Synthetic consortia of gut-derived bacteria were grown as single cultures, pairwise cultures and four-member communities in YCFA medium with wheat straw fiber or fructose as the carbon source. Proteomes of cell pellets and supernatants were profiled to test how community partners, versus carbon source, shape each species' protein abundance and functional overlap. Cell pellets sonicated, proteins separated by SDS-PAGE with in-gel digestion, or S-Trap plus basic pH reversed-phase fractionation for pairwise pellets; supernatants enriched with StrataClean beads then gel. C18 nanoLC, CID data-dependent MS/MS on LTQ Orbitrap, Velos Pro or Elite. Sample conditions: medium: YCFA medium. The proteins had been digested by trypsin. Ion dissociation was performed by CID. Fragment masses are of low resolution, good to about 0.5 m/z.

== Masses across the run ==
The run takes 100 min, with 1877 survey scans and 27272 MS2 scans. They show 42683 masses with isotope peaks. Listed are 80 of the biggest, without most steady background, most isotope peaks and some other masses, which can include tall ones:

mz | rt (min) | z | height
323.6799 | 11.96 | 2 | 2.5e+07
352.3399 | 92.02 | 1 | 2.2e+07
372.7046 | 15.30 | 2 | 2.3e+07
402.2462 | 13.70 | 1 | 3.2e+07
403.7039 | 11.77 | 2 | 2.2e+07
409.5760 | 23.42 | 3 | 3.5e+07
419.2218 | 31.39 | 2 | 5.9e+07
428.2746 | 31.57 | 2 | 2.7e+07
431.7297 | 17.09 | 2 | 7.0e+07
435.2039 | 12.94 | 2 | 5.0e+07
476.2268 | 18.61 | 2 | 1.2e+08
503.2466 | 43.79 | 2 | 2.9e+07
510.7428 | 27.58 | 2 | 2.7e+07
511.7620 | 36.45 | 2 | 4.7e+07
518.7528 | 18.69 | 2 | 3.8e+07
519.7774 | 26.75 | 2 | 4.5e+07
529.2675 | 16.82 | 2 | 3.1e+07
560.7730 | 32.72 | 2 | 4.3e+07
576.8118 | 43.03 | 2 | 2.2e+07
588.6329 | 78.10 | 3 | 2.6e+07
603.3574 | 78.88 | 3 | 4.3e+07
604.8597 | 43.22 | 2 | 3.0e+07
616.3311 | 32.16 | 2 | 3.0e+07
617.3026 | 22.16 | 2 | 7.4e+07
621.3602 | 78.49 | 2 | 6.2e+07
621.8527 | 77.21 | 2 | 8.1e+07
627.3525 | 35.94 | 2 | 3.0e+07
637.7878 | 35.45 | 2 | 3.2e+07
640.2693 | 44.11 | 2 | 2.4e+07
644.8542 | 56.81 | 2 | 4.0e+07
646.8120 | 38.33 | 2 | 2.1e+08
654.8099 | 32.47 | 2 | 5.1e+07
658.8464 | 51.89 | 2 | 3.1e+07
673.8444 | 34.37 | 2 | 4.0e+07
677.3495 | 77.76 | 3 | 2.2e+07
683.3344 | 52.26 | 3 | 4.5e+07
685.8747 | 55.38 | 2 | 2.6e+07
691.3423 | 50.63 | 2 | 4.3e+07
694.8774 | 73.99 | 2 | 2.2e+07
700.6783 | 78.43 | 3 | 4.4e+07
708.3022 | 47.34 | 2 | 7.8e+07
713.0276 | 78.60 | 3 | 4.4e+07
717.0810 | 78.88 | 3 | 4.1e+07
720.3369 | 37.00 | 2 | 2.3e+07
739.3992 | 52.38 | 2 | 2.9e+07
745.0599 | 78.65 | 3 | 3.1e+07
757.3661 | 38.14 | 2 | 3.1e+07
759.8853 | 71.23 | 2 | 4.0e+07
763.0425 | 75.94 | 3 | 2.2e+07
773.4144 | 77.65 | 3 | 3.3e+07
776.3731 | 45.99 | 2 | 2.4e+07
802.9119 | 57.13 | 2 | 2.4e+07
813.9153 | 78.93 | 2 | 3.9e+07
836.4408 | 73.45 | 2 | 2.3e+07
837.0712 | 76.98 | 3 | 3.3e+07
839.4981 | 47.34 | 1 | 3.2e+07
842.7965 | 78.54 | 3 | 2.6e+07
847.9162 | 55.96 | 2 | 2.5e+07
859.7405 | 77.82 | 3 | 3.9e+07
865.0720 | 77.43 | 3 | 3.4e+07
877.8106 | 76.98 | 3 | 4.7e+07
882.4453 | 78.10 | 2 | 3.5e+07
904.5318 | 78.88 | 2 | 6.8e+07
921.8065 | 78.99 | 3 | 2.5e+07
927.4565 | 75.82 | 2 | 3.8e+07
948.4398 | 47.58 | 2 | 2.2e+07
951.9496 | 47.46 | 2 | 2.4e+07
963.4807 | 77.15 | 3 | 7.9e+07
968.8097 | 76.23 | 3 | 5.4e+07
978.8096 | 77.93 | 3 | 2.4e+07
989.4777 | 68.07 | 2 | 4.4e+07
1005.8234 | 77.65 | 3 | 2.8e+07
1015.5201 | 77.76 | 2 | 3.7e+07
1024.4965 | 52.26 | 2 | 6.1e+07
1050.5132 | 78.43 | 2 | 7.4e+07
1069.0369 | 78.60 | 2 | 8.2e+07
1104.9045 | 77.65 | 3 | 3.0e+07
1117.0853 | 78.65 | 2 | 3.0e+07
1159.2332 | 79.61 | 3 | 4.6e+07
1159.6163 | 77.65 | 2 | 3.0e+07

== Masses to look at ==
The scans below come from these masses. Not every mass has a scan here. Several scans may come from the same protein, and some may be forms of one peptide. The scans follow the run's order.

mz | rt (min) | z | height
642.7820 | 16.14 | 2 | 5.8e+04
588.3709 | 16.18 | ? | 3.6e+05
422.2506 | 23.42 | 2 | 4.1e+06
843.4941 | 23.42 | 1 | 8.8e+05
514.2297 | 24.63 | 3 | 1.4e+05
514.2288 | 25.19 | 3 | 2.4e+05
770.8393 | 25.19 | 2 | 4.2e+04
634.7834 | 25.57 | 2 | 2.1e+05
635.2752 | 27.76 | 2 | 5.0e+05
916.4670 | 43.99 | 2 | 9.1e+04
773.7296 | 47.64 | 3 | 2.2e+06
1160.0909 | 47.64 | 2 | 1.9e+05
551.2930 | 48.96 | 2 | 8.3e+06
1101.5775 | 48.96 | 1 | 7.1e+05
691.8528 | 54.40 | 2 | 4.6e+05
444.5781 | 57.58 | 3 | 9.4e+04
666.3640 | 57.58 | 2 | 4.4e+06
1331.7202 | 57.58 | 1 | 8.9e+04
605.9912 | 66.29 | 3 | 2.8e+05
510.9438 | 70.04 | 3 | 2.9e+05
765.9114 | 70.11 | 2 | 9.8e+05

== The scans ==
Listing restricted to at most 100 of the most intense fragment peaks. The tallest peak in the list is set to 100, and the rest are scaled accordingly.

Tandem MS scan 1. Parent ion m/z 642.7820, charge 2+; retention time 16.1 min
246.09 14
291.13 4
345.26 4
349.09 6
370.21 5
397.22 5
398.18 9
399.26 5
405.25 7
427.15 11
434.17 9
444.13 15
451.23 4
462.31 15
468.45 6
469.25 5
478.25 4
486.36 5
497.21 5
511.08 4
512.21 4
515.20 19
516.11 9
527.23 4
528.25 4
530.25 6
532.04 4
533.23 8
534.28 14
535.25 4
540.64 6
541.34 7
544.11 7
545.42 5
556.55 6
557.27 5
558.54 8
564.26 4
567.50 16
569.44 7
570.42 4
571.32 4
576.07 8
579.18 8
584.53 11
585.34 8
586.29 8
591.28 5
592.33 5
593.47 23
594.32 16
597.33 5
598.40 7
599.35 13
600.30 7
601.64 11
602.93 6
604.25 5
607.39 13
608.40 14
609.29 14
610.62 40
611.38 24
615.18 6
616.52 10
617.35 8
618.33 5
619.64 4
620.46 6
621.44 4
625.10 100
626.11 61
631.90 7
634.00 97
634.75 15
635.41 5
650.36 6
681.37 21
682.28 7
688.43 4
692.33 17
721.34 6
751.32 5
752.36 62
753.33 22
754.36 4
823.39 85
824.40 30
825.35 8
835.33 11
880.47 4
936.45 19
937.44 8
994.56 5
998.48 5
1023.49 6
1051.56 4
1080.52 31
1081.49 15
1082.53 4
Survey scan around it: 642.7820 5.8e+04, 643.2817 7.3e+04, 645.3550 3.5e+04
Rank 1: GM[Oxidation]GSIAAM[Oxidation]ENGSK (0.80); GM[Oxidation]GSLAAM[Oxidation]ENGSK (0.15)
Leucine and isoleucine cannot be told apart here.
Source protein: Inosine-5'-monophosphate dehydrogenase (guaB, A0A1M6F4A8, Butyrivibrio fibrisolvens)
Ions assigned (first sequence): 291.13 y3, 349.09 b4, 405.25 y4, 434.17 a5, 444.13 b5-H2O, 462.31 b5, 515.20 b6-H2O, 533.23 b6, 534.28 y5, 535.25 y5 isotope, 586.29 b7-H2O, 604.25 b7, 634.00 parent-H2O++, 681.37 y6, 682.28 y6 isotope, 751.32 b8, 752.36 y7, 753.33 y7 isotope, 823.39 y8, 824.40 y8 isotope, 880.47 b9, 936.45 y9, 937.44 y9 isotope, 994.56 b10, 1051.56 b11, 1080.52 y11, 1081.49 y11 isotope

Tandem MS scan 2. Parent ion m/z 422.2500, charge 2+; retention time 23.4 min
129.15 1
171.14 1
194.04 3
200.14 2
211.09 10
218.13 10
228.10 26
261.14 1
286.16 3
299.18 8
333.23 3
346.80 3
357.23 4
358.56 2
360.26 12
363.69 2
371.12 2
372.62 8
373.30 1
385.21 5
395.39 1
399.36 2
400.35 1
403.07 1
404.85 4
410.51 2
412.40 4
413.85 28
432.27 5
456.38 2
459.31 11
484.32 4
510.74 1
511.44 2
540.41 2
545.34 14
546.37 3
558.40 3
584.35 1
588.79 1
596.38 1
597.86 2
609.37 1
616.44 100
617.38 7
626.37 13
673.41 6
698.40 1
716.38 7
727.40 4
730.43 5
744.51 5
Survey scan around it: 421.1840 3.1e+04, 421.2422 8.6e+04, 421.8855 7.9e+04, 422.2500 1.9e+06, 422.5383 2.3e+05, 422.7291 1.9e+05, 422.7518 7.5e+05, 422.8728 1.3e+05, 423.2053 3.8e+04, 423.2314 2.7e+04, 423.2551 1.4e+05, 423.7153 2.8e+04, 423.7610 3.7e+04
Rank 1: VQALVDAK (0.98)
Source protein: Inosine-5'-monophosphate dehydrogenase (guaB, A0A1M6F4A8, Butyrivibrio fibrisolvens)
Ions assigned: 211.09 b2-NH3, 218.13 y2, 228.10 b2, 299.18 b3, 333.23 y3, 372.62 y7++, 412.40 b4, 432.27 y4, 545.34 y5, 546.37 y5 isotope, 616.44 y6, 617.38 y6 isotope, 626.37 b6, 727.40 y7-NH3, 744.51 y7

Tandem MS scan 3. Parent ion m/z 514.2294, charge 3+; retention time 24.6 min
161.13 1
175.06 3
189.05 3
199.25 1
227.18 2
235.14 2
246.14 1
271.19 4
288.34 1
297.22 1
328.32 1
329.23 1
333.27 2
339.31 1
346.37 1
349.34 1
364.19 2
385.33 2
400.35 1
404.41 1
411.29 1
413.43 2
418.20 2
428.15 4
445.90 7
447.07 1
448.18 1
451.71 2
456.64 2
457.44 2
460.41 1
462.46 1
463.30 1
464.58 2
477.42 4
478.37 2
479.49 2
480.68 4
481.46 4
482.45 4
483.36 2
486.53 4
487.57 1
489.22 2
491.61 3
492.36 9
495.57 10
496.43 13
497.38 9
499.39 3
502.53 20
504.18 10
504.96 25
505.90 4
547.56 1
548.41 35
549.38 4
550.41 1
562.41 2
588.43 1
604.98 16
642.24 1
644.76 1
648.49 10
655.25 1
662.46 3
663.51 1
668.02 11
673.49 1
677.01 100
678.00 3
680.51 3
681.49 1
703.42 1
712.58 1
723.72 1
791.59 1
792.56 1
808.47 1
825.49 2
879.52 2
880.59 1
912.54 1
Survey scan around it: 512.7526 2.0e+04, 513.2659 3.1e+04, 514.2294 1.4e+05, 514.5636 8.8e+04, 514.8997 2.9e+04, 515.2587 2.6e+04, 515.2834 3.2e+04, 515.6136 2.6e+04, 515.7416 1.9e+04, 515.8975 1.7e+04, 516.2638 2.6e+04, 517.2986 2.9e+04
Rank 1: GMGSIAAM[Oxidation]EN[Deamidated]GSKDR (0.70); GMGSLAAM[Oxidation]EN[Deamidated]GSKDR (0.05)
Leucine and isoleucine cannot be told apart here.
Source protein: Inosine-5'-monophosphate dehydrogenase (guaB, A0A1M6F4A8, Butyrivibrio fibrisolvens), if the peptide is right
Ions assigned (first sequence): 175.06 y1, 445.90 b5, 447.07 b5 isotope, 504.18 y9-NH3++ or y9-H2O++, 504.96 y4, 505.90 y4 isotope, 548.41 y10++, 604.98 y11++, 648.49 y12++, 668.02 y13-NH3++ or y13-H2O++, 677.01 y6, 678.00 y6 isotope

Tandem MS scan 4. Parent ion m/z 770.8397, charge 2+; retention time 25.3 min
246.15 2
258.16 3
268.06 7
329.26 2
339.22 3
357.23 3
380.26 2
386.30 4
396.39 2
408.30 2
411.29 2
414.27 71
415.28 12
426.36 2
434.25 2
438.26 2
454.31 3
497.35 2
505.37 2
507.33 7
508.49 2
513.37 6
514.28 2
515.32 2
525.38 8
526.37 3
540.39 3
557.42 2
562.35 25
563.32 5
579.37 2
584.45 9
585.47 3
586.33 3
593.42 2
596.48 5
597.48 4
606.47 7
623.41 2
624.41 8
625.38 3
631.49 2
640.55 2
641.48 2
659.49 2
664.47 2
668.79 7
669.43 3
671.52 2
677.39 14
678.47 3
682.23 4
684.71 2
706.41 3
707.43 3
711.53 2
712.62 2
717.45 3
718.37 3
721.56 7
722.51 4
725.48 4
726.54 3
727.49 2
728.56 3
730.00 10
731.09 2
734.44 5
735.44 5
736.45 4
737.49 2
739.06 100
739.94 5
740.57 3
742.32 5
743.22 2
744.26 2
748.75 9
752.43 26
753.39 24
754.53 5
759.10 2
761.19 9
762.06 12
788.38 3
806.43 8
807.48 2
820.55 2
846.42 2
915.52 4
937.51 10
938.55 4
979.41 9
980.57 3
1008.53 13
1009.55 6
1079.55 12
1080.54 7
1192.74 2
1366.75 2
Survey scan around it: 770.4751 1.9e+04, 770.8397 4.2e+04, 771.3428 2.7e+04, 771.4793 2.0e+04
Rank 1: GM[Oxidation]GSIAAMEN[Deamidated]GSKDR (0.90); GM[Oxidation]GSLAAMEN[Deamidated]GSKDR (0.05)
Leucine and isoleucine cannot be told apart here.
Source protein: Inosine-5'-monophosphate dehydrogenase (guaB, A0A1M6F4A8, Butyrivibrio fibrisolvens)
Ions assigned (first sequence): 540.39 y10++, 562.35 y5, 563.32 y5 isotope, 586.33 b7-H2O, 677.39 y6, 678.47 y6 isotope, 707.43 a8, 717.45 b8-H2O, 735.44 b8, 762.06 parent-H2O++, 788.38 y7-H2O, 806.43 y7, 807.48 y7 isotope, 846.42 b9-H2O, 937.51 y8, 938.55 y8 isotope, 979.41 b10, 980.57 b10 isotope, 1008.53 y9, 1009.55 y9 isotope, 1079.55 y10, 1080.54 y10 isotope

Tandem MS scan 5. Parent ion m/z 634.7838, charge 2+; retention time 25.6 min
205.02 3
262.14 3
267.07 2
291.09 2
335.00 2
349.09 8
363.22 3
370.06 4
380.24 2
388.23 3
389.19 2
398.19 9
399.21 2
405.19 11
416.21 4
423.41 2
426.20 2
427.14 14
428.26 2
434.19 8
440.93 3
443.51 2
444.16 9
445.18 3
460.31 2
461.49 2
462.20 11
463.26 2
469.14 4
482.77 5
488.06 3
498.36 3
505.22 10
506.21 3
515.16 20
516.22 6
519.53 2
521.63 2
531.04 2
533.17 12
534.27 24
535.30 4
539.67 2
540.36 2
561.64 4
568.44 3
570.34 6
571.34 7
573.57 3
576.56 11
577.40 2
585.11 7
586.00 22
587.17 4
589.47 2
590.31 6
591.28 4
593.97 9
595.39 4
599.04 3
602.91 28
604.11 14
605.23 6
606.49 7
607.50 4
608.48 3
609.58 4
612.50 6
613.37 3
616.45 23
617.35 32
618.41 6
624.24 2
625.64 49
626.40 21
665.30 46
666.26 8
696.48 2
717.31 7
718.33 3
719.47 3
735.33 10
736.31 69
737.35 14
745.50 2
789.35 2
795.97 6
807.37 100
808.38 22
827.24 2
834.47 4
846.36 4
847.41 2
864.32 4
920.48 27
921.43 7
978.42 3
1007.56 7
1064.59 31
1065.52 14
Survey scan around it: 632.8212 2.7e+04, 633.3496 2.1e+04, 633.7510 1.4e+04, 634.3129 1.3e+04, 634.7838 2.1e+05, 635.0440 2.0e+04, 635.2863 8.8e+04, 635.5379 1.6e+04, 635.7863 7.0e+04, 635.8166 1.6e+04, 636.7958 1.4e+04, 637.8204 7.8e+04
Relative to scan 4, this peptide measures about 272.11 Da lighter. The peaks in common include that scan's b8. Shifted by that mass: that scan's y6 to 405.19 (y4 here), y7 to 534.27 (y5 here), y8 to 665.30 (y6 here), y9 to 736.31 (y7 here), y10 to 807.37 (y8 here).
Rank 1: GM[Oxidation]GSIAAMENGSK (0.80); GM[Oxidation]GSLAAMENGSK (0.15)
Leucine and isoleucine cannot be told apart here.
Source protein: Inosine-5'-monophosphate dehydrogenase (guaB, A0A1M6F4A8, Butyrivibrio fibrisolvens)
Ions assigned (first sequence): 205.02 b2, 262.14 b3, 291.09 y3, 349.09 b4, 388.23 y4-NH3, 405.19 y4, 434.19 a5, 444.16 b5-H2O, 445.18 b5-H2O isotope, 462.20 b5, 463.26 b5 isotope, 505.22 a6, 515.16 b6-H2O, 533.17 b6, 534.27 y5, 535.30 y5 isotope, 625.64 parent-H2O++, 665.30 y6, 666.26 y6 isotope, 717.31 b8-H2O, 735.33 b8, 736.31 y7, 737.35 y7 isotope, 789.35 y8-H2O, 807.37 y8, 808.38 y8 isotope, 846.36 b9-H2O, 847.41 b9-H2O isotope, 864.32 b9, 920.48 y9, 921.43 y9 isotope, 978.42 b10, 1064.59 y11, 1065.52 y11 isotope

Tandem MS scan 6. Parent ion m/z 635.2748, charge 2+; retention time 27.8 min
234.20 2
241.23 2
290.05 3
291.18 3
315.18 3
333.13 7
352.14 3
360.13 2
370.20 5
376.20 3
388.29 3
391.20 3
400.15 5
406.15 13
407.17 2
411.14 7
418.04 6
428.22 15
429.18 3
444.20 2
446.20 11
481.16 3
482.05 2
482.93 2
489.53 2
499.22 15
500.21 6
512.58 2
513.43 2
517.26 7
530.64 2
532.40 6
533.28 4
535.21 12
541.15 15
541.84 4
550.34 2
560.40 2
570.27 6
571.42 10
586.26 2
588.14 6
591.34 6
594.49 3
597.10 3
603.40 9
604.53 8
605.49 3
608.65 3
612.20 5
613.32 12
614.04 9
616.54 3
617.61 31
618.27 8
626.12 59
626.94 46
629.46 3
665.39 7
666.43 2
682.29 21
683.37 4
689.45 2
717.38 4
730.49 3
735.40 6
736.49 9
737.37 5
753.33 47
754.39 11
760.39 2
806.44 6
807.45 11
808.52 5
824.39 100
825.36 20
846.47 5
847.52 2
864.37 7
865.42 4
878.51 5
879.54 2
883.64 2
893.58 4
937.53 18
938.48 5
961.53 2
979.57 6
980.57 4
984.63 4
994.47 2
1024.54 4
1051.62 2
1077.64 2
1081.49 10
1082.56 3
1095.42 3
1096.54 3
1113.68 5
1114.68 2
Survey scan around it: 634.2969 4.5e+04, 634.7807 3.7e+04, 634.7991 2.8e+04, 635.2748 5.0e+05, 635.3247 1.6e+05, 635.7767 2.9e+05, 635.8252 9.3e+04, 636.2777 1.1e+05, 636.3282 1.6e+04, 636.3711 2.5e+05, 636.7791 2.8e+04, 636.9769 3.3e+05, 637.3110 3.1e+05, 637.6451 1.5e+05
Relative to scan 4, the neutral mass is about 271.13 Da lighter. Moved by the same mass: scan 4's y5 to 291.18 (y3 here), y6 to 406.15 (y4 here), y7 to 535.21 (y5 here).
Rank 1: GMGSIAAM[Oxidation]EN[Deamidated]GSK (0.90); GMGSLAAM[Oxidation]EN[Deamidated]GSK (0.05)
Leucine and isoleucine cannot be told apart here.
Source protein: Inosine-5'-monophosphate dehydrogenase (guaB, A0A1M6F4A8, Butyrivibrio fibrisolvens)
Ions assigned (first sequence): 234.20 y2, 291.18 y3, 315.18 b4-H2O, 333.13 b4, 406.15 y4, 407.17 y4 isotope, 428.22 b5-H2O, 429.18 b5-H2O isotope, 446.20 b5, 499.22 b6-H2O, 500.21 b6-H2O isotope, 535.21 y5, 541.15 y11++, 570.27 b7-H2O, 626.12 parent-H2O++, 682.29 y6, 683.37 y6 isotope, 717.38 b8-H2O, 753.33 y7, 754.39 y7 isotope, 806.44 y8-H2O, 824.39 y8, 825.36 y8 isotope, 864.37 b9, 865.42 b9 isotope, 937.53 y9, 938.48 y9 isotope, 1024.54 y10, 1081.49 y11, 1082.56 y11 isotope

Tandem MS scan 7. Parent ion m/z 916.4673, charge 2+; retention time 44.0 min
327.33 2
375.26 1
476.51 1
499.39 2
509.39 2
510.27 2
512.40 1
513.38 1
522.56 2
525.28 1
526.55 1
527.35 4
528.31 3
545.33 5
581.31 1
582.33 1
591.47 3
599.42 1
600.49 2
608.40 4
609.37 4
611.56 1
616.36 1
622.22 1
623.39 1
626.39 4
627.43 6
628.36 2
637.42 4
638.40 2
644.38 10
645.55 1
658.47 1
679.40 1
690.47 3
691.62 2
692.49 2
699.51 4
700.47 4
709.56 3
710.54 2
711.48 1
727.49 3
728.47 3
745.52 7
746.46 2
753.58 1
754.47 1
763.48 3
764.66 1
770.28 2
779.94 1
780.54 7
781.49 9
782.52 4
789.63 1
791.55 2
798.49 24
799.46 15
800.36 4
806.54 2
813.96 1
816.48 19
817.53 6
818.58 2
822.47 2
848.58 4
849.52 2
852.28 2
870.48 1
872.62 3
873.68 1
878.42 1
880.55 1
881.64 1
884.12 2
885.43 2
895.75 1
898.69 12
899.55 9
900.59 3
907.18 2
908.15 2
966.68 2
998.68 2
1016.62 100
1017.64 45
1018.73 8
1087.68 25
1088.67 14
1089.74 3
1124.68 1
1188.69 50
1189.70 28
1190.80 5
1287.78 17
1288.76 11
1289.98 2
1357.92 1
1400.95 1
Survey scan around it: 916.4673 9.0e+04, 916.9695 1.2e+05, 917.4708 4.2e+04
Rank 1: TSENLVTAPAGTTLEEAK (0.99)
Source protein: Inosine-5'-monophosphate dehydrogenase (guaB, A0A1M6F4A8, Butyrivibrio fibrisolvens)
Ions assigned: 527.35 b5-H2O, 545.33 b5, 626.39 b6-H2O, 627.43 b6-NH3, 628.36 b6-NH3 isotope, 644.38 b6, 645.55 b6 isotope, 690.47 y6, 691.62 y6 isotope, 727.49 b7-H2O, 745.52 b7, 746.46 b7 isotope, 791.55 y7, 798.49 b8-H2O, 816.48 b8, 817.53 b8 isotope, 848.58 y8, 849.52 y8 isotope, 998.68 y10-H2O, 1016.62 y10, 1017.64 y10 isotope, 1087.68 y11, 1088.67 y11 isotope, 1188.69 y12, 1189.70 y12 isotope, 1287.78 y13, 1288.76 y13 isotope

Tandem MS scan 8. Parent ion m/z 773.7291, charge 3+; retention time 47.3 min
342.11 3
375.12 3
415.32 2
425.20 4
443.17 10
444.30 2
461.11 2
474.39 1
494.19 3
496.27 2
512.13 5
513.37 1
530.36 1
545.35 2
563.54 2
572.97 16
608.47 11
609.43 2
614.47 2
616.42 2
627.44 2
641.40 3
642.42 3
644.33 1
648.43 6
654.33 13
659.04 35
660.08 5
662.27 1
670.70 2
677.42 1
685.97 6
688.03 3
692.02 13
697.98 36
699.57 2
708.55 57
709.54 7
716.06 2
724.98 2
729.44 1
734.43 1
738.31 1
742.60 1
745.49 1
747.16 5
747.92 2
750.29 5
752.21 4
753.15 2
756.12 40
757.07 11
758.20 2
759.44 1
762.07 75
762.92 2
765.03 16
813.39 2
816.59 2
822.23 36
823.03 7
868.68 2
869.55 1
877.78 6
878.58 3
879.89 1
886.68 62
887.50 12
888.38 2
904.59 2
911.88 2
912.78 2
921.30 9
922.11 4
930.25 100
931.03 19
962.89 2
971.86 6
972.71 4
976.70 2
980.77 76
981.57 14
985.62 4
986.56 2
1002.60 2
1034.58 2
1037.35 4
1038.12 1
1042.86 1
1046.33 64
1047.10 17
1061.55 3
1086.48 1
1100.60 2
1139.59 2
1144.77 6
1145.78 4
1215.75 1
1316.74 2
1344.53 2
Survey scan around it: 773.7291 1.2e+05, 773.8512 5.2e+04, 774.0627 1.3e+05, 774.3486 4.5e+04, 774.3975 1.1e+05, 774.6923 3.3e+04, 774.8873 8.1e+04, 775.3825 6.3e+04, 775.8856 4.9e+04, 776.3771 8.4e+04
Rank 1: EVMTSENLVTAPAGTTLEEAKK (0.99)
Source protein: Inosine-5'-monophosphate dehydrogenase (guaB, A0A1M6F4A8, Butyrivibrio fibrisolvens)
Ions assigned: 342.11 b3-H2O, 443.17 b4-H2O, 444.30 b4-H2O isotope, 572.97 y11++, 608.47 y12++, 654.33 y19+++, 659.04 y13++, 692.02 b14-H2O++ or y20-H2O+++, 697.98 y20+++, 708.55 y14++, 756.12 y15-H2O++, 765.03 y15++, 822.23 y16++, 886.68 y17++, 921.30 y18-H2O++ or y18-NH3++, 930.25 y18++, 980.77 y19++, 1046.33 y20++, 1144.77 y11, 1145.78 y11 isotope

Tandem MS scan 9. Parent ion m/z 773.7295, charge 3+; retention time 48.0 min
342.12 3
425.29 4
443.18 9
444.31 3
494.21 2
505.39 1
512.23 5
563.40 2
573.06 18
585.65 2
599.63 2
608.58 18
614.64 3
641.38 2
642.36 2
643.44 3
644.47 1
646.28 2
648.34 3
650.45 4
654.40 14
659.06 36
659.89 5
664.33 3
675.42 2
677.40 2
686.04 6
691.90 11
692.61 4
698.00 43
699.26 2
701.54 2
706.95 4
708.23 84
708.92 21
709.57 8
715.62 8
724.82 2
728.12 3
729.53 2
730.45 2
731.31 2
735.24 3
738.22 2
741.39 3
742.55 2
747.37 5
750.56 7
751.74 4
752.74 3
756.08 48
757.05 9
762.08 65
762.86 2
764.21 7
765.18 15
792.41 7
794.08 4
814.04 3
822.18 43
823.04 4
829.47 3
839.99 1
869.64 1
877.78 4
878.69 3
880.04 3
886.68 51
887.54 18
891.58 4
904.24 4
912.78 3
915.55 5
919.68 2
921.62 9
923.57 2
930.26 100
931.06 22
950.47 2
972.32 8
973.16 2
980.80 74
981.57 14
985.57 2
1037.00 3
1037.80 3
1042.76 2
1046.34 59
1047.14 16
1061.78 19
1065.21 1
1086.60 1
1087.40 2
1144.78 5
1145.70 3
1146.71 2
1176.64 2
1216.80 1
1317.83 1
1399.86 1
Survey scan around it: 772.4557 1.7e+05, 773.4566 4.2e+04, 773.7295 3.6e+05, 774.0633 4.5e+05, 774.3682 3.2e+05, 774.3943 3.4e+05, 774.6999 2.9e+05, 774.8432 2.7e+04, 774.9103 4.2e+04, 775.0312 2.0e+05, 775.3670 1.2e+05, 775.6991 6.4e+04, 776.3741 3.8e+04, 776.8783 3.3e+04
Same precursor as scan 8. Recurring here: scan 8's y15++, y16++, y17++, y18++, y19++, y19+++, y20++ and y20+++.
Rank 1: EVMTSENLVTAPAGTTLEEAKK (0.99)
Source protein: Inosine-5'-monophosphate dehydrogenase (guaB, A0A1M6F4A8, Butyrivibrio fibrisolvens)
Ions assigned: 342.12 b3-H2O, 443.18 b4-H2O, 444.31 b4-H2O isotope, 573.06 y11++, 608.58 y12++, 654.40 y19+++, 659.06 y13++, 691.90 b14-H2O++ or y20-H2O+++, 698.00 y20+++, 708.23 y14++, 756.08 y15-H2O++, 765.18 y15++, 822.18 y16++, 886.68 y17++, 919.68 y8, 930.26 y18++, 980.80 y19++, 1046.34 y20++, 1144.78 y11, 1145.70 y11 isotope

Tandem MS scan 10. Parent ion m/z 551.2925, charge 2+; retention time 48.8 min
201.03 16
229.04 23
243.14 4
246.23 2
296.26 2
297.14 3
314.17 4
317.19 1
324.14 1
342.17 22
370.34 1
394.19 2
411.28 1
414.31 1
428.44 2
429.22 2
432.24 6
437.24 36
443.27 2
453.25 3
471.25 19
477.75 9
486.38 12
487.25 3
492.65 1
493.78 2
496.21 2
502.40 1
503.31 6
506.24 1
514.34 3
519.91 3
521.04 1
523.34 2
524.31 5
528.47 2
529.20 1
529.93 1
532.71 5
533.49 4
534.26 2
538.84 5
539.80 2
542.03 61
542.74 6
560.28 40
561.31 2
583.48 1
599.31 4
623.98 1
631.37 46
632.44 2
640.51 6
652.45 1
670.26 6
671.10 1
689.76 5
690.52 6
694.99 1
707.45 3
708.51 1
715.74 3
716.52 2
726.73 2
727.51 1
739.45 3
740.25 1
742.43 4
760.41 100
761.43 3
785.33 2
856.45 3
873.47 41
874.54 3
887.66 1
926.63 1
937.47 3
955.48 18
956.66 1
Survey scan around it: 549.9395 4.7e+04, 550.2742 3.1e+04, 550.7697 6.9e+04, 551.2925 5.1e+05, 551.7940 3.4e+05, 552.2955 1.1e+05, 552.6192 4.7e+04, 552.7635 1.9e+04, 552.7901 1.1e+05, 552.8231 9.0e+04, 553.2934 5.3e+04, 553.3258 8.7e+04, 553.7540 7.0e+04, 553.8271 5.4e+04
Rank 1: DLIEAGADAVK (0.99)
Source protein: Inosine-5'-monophosphate dehydrogenase (guaB, A0A1M6F4A8, Butyrivibrio fibrisolvens)
Ions assigned: 201.03 a2, 229.04 b2, 314.17 a3, 342.17 b3, 432.24 y4, 437.24 y9++, 443.27 a4, 453.25 b4-H2O, 471.25 b4, 486.38 y5-NH3, 487.25 y5-NH3 isotope, 503.31 y5, 514.34 a5, 524.31 b5-H2O, 542.03 parent-H2O++, 560.28 y6, 561.31 y6 isotope, 599.31 b6, 631.37 y7, 632.44 y7 isotope, 670.26 b7, 671.10 b7 isotope, 742.43 y8-H2O, 760.41 y8, 761.43 y8 isotope, 873.47 y9, 874.54 y9 isotope, 937.47 b10-H2O, 955.48 b10, 956.66 b10 isotope

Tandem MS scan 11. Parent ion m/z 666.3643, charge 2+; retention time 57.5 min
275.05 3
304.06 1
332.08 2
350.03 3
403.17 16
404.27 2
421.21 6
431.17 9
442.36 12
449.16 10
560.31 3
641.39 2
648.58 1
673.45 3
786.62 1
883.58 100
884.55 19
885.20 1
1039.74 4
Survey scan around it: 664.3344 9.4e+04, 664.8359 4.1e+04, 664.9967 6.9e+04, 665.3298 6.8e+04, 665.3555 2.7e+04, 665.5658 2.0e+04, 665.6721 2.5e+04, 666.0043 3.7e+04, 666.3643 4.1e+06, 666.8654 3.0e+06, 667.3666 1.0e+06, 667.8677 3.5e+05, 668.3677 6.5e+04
Rank 1: EYGVPIIADGGIK (0.99)
Source protein: Inosine-5'-monophosphate dehydrogenase (guaB, A0A1M6F4A8, Butyrivibrio fibrisolvens)
Ions assigned: 275.05 b2-H2O, 332.08 b3-H2O, 350.03 b3, 421.21 a4, 431.17 b4-H2O, 442.36 y9++, 449.16 b4, 560.31 y6, 641.39 b6-H2O, 673.45 y7, 883.58 y9, 884.55 y9 isotope, 1039.74 y11

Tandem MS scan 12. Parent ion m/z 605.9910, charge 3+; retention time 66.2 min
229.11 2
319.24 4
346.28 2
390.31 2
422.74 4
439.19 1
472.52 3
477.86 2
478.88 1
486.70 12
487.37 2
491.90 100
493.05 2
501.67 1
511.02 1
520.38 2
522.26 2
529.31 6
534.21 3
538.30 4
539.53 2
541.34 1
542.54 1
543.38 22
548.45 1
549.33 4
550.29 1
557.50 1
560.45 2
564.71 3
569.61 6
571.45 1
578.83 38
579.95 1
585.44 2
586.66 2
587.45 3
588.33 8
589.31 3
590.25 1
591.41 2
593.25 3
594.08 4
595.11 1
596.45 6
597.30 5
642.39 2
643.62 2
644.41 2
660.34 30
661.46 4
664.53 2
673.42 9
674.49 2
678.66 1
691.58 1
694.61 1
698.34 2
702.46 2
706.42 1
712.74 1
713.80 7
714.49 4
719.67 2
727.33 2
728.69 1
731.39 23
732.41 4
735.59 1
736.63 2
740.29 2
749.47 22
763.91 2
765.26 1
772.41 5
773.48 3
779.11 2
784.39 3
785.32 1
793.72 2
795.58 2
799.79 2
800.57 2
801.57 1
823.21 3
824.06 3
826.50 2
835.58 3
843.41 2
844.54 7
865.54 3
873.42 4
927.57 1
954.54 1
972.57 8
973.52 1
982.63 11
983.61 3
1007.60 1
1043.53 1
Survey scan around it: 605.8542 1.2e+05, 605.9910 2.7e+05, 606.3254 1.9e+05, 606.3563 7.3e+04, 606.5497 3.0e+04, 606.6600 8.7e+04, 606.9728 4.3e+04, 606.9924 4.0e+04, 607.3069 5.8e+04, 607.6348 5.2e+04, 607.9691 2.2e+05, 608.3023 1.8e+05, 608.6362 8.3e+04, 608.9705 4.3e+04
Rank 1: ERFPDLDVIAGNVATAK (0.99)
Source protein: Inosine-5'-monophosphate dehydrogenase (guaB, A0A1M6F4A8, Butyrivibrio fibrisolvens)
Ions assigned: 319.24 y3, 422.74 y9++, 486.70 b8++, 543.38 b9++, 578.83 b10++, 585.44 y6-H2O, 660.34 y7, 661.46 y7 isotope, 731.39 y8, 732.41 y8 isotope, 749.47 b14++, 844.54 y9, 873.42 b7, 972.57 b8, 973.52 b8 isotope

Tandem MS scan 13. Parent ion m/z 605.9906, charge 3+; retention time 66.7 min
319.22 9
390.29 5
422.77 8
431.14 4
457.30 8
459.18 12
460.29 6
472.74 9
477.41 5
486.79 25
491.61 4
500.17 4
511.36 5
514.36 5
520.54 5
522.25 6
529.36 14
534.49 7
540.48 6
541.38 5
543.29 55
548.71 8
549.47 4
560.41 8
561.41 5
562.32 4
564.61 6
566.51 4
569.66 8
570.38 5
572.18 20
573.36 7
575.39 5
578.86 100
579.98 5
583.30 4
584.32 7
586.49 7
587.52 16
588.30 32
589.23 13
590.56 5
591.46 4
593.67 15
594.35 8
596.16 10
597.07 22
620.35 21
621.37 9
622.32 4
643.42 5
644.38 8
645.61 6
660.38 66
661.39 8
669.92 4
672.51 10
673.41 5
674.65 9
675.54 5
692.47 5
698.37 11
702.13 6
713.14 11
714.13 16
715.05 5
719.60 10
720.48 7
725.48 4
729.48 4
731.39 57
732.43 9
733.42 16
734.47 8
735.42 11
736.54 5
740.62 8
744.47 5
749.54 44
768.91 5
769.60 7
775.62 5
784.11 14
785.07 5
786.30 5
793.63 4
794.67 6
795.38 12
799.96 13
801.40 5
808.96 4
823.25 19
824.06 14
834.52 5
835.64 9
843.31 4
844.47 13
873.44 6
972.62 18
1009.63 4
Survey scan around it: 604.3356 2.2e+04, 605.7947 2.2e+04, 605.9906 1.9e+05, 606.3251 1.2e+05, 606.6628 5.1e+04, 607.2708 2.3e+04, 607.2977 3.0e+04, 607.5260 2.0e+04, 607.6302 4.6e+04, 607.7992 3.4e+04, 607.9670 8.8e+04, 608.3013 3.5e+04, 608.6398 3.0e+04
Same precursor as scan 12 and at about the same time. Shared peaks include scan 12's b8++, b9++, b10++, b14++, y3, y7, y8 and y9.
Rank 1: ERFPDLDVIAGNVATAK (0.99)
Source protein: Inosine-5'-monophosphate dehydrogenase (guaB, A0A1M6F4A8, Butyrivibrio fibrisolvens)
Ions assigned: 319.22 y3, 390.29 y4, 472.74 y10++, 486.79 b8++, 543.29 b9++, 578.86 b10++, 660.38 y7, 661.39 y7 isotope, 714.13 b13++, 731.39 y8, 732.43 y8 isotope, 749.54 b14++, 799.96 b15++, 844.47 y9, 873.44 b7, 972.62 b8

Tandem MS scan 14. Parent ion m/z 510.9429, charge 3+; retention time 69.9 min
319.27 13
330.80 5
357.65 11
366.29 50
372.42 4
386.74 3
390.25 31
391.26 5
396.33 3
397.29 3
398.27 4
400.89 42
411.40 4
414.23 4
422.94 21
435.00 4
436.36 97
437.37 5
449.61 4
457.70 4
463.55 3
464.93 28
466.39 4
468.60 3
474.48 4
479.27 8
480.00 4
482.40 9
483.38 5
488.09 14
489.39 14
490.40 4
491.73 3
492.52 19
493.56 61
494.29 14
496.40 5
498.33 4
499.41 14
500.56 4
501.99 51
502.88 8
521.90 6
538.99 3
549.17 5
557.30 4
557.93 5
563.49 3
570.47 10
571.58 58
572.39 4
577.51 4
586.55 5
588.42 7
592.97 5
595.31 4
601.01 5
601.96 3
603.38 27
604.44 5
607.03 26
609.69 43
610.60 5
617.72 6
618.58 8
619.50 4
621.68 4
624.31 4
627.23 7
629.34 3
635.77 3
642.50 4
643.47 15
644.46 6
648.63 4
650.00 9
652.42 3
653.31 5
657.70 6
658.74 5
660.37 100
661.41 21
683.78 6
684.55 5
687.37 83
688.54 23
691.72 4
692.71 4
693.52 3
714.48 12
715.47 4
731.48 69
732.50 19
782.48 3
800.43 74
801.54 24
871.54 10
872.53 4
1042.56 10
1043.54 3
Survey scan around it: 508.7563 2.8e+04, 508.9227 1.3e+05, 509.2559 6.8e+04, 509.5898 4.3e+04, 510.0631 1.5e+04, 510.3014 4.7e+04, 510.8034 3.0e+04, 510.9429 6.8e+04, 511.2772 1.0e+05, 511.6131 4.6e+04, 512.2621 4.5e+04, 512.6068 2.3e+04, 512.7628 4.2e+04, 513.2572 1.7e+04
Against scan 13, this peptide measures about 285.14 Da lighter. Shared peaks include scan 13's y3, y4, y7 and y8. Shifted by that mass, divided by the ion's charge: that scan's b8 to 687.37 (b6 here), b9++ to 400.89 (b7++ here), b10++ to 436.36 (b8++ here), b13++ to 571.58 (b11++ here), b14++ to 607.03 (b12++ here).
Rank 1: FPDLDVIAGNVATAK (0.99)
Source protein: Inosine-5'-monophosphate dehydrogenase (guaB, A0A1M6F4A8, Butyrivibrio fibrisolvens)
Ions assigned: 319.27 y3, 366.29 y8++, 390.25 y4, 391.26 y4 isotope, 400.89 b7++, 422.94 y9++, 436.36 b8++, 464.93 b9++, 489.39 y5, 490.40 y5 isotope, 571.58 b11++, 603.38 y6, 604.44 y6 isotope, 607.03 b12++, 660.37 y7, 661.41 y7 isotope, 687.37 b6, 688.54 b6 isotope, 731.48 y8, 732.50 y8 isotope, 800.43 b7, 801.54 b7 isotope, 871.54 b8, 872.53 b8 isotope, 1042.56 b10, 1043.54 b10 isotope

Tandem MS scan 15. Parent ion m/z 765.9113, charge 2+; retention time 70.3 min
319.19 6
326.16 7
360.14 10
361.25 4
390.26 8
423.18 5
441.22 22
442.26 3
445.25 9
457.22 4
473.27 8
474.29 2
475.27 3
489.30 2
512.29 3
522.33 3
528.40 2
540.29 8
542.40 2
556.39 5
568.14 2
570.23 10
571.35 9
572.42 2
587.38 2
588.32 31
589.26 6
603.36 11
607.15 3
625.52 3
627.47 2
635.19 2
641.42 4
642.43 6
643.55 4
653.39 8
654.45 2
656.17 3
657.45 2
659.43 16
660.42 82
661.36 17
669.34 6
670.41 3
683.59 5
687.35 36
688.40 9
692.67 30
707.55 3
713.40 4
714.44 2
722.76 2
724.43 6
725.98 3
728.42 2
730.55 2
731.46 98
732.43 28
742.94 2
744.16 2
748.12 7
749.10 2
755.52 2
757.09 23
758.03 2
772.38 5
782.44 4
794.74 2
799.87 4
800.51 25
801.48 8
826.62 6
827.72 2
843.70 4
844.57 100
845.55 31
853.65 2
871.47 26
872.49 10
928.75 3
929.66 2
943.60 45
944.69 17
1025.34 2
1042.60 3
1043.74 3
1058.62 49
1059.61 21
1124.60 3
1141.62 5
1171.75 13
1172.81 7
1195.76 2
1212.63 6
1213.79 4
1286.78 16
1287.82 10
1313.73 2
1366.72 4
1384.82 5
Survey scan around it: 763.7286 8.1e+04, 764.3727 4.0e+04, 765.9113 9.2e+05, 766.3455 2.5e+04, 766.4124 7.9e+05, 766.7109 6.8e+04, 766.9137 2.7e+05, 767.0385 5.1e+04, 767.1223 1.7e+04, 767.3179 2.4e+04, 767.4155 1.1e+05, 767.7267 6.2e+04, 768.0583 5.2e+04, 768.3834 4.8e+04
Same neutral mass as scan 14, in a different charge state and at about the same time. The peaks in common include that scan's b8, b10, y3, y4, y5, y6, y7 and y8.
Rank 1: FPDLDVIAGNVATAK (0.99)
Source protein: Inosine-5'-monophosphate dehydrogenase (guaB, A0A1M6F4A8, Butyrivibrio fibrisolvens)
Ions assigned: 319.19 y3, 360.14 b3, 361.25 b3 isotope, 390.26 y4, 445.25 a4, 473.27 b4, 474.29 b4 isotope, 489.30 y5, 570.23 b5-H2O, 588.32 b5, 589.26 b5 isotope, 603.36 y6, 642.43 y7-H2O, 659.43 a6, 660.42 y7, 661.36 y7 isotope, 669.34 b6-H2O, 670.41 b6-H2O isotope, 687.35 b6, 688.40 b6 isotope, 692.67 y14++, 713.40 y8-H2O, 731.46 y8, 732.43 y8 isotope, 757.09 parent-H2O++, 782.44 b7-H2O, 800.51 b7, 801.48 b7 isotope, 826.62 y9-H2O, 827.72 y9-H2O isotope, 844.57 y9, 845.55 y9 isotope, 871.47 b8, 872.49 b8 isotope, 943.60 y10, 944.69 y10 isotope, 1042.60 b10, 1058.62 y11, 1059.61 y11 isotope, 1124.60 b11-NH3, 1141.62 b11, 1171.75 y12, 1172.81 y12 isotope, 1212.63 b12, 1213.79 b12 isotope, 1286.78 y13, 1287.82 y13 isotope, 1313.73 b13, 1384.82 b14

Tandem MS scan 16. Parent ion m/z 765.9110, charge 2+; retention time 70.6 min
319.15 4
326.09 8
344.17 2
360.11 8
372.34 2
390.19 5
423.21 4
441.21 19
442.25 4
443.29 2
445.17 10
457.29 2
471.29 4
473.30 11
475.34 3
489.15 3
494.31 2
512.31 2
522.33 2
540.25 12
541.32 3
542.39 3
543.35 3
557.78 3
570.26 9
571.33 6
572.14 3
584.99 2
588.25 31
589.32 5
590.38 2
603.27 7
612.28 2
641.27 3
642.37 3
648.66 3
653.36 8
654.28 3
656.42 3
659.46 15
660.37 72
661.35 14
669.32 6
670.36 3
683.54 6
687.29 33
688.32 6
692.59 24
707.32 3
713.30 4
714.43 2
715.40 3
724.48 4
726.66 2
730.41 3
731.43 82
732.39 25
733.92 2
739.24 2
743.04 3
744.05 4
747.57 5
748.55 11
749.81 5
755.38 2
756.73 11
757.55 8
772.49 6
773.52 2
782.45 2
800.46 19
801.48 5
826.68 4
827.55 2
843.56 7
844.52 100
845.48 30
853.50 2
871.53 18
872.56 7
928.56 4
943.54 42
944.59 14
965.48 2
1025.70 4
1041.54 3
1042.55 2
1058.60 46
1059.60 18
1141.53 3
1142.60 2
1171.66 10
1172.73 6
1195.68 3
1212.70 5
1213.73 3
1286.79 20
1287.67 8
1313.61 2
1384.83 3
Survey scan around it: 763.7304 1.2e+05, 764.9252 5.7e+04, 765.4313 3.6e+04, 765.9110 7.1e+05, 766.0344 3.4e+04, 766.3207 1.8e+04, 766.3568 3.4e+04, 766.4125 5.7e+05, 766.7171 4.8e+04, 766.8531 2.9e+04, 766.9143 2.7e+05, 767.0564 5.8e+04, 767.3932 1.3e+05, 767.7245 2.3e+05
The same neutral mass as scan 14, in a different charge state. Recurring here: that scan's b7, b8, b10, y3, y4, y6, y7 and y8.
Rank 1: FPDLDVIAGNVATAK (0.99)
Source protein: Inosine-5'-monophosphate dehydrogenase (guaB, A0A1M6F4A8, Butyrivibrio fibrisolvens)
Ions assigned: 319.15 y3, 360.11 b3, 372.34 y4-H2O, 390.19 y4, 445.17 a4, 471.29 y5-H2O, 473.30 b4, 570.26 b5-H2O, 588.25 b5, 589.32 b5 isotope, 603.27 y6, 659.46 a6, 660.37 y7, 661.35 y7 isotope, 669.32 b6-H2O, 687.29 b6, 688.32 b6 isotope, 692.59 y14++, 731.43 y8, 732.39 y8 isotope, 756.73 parent-H2O++, 782.45 b7-H2O, 800.46 b7, 801.48 b7 isotope, 844.52 y9, 845.48 y9 isotope, 853.50 b8-H2O, 871.53 b8, 872.56 b8 isotope, 928.56 b9, 943.54 y10, 944.59 y10 isotope, 1041.54 y11-NH3, 1042.55 b10, 1058.60 y11, 1059.60 y11 isotope, 1141.53 b11, 1142.60 b11 isotope, 1171.66 y12, 1172.73 y12 isotope, 1195.68 b12-NH3, 1212.70 b12, 1213.73 b12 isotope, 1286.79 y13, 1287.67 y13 isotope, 1313.61 b13, 1384.83 b14

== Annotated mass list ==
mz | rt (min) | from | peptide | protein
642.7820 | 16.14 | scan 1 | GM[Oxidation]GSIAAM[Oxidation]ENGSK (I or L uncertain) | guaB
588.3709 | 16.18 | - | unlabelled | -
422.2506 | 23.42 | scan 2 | VQALVDAK | guaB
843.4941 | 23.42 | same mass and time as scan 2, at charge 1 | VQALVDAK | guaB
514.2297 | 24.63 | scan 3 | GMGSIAAM[Oxidation]EN[Deamidated]GSKDR (uncertain) | guaB, if the peptide is right
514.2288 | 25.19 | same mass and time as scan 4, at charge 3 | GM[Oxidation]GSIAAMEN[Deamidated]GSKDR | guaB
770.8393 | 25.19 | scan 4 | GM[Oxidation]GSIAAMEN[Deamidated]GSKDR | guaB
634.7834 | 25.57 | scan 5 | GM[Oxidation]GSIAAMENGSK (I or L uncertain) | guaB
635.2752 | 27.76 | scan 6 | GMGSIAAM[Oxidation]EN[Deamidated]GSK | guaB
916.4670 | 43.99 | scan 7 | TSENLVTAPAGTTLEEAK | guaB
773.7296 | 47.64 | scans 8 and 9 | EVMTSENLVTAPAGTTLEEAKK | guaB
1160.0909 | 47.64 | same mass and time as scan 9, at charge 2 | EVMTSENLVTAPAGTTLEEAKK | guaB
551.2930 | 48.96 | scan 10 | DLIEAGADAVK | guaB
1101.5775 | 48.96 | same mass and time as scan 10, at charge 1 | DLIEAGADAVK | guaB
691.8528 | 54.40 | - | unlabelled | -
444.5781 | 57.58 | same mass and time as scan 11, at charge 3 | EYGVPIIADGGIK | guaB
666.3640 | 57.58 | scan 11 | EYGVPIIADGGIK | guaB
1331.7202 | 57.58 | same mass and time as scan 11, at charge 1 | EYGVPIIADGGIK | guaB
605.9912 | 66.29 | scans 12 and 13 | ERFPDLDVIAGNVATAK | guaB
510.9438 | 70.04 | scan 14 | FPDLDVIAGNVATAK | guaB
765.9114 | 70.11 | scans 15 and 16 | FPDLDVIAGNVATAK | guaB

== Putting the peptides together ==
- Scans 1, 2, 4, 5, 6, 7, 8, 9, 10, 11, 12, 13, 14, 15 and 16: 9 peptides of Inosine-5'-monophosphate dehydrogenase (guaB, A0A1M6F4A8, Butyrivibrio fibrisolvens). These scans cover residues 150-171, 232-239, 264-280, 284-294, 328-340 and 385-399 of its 485 residues. Scan 3 may belong here too.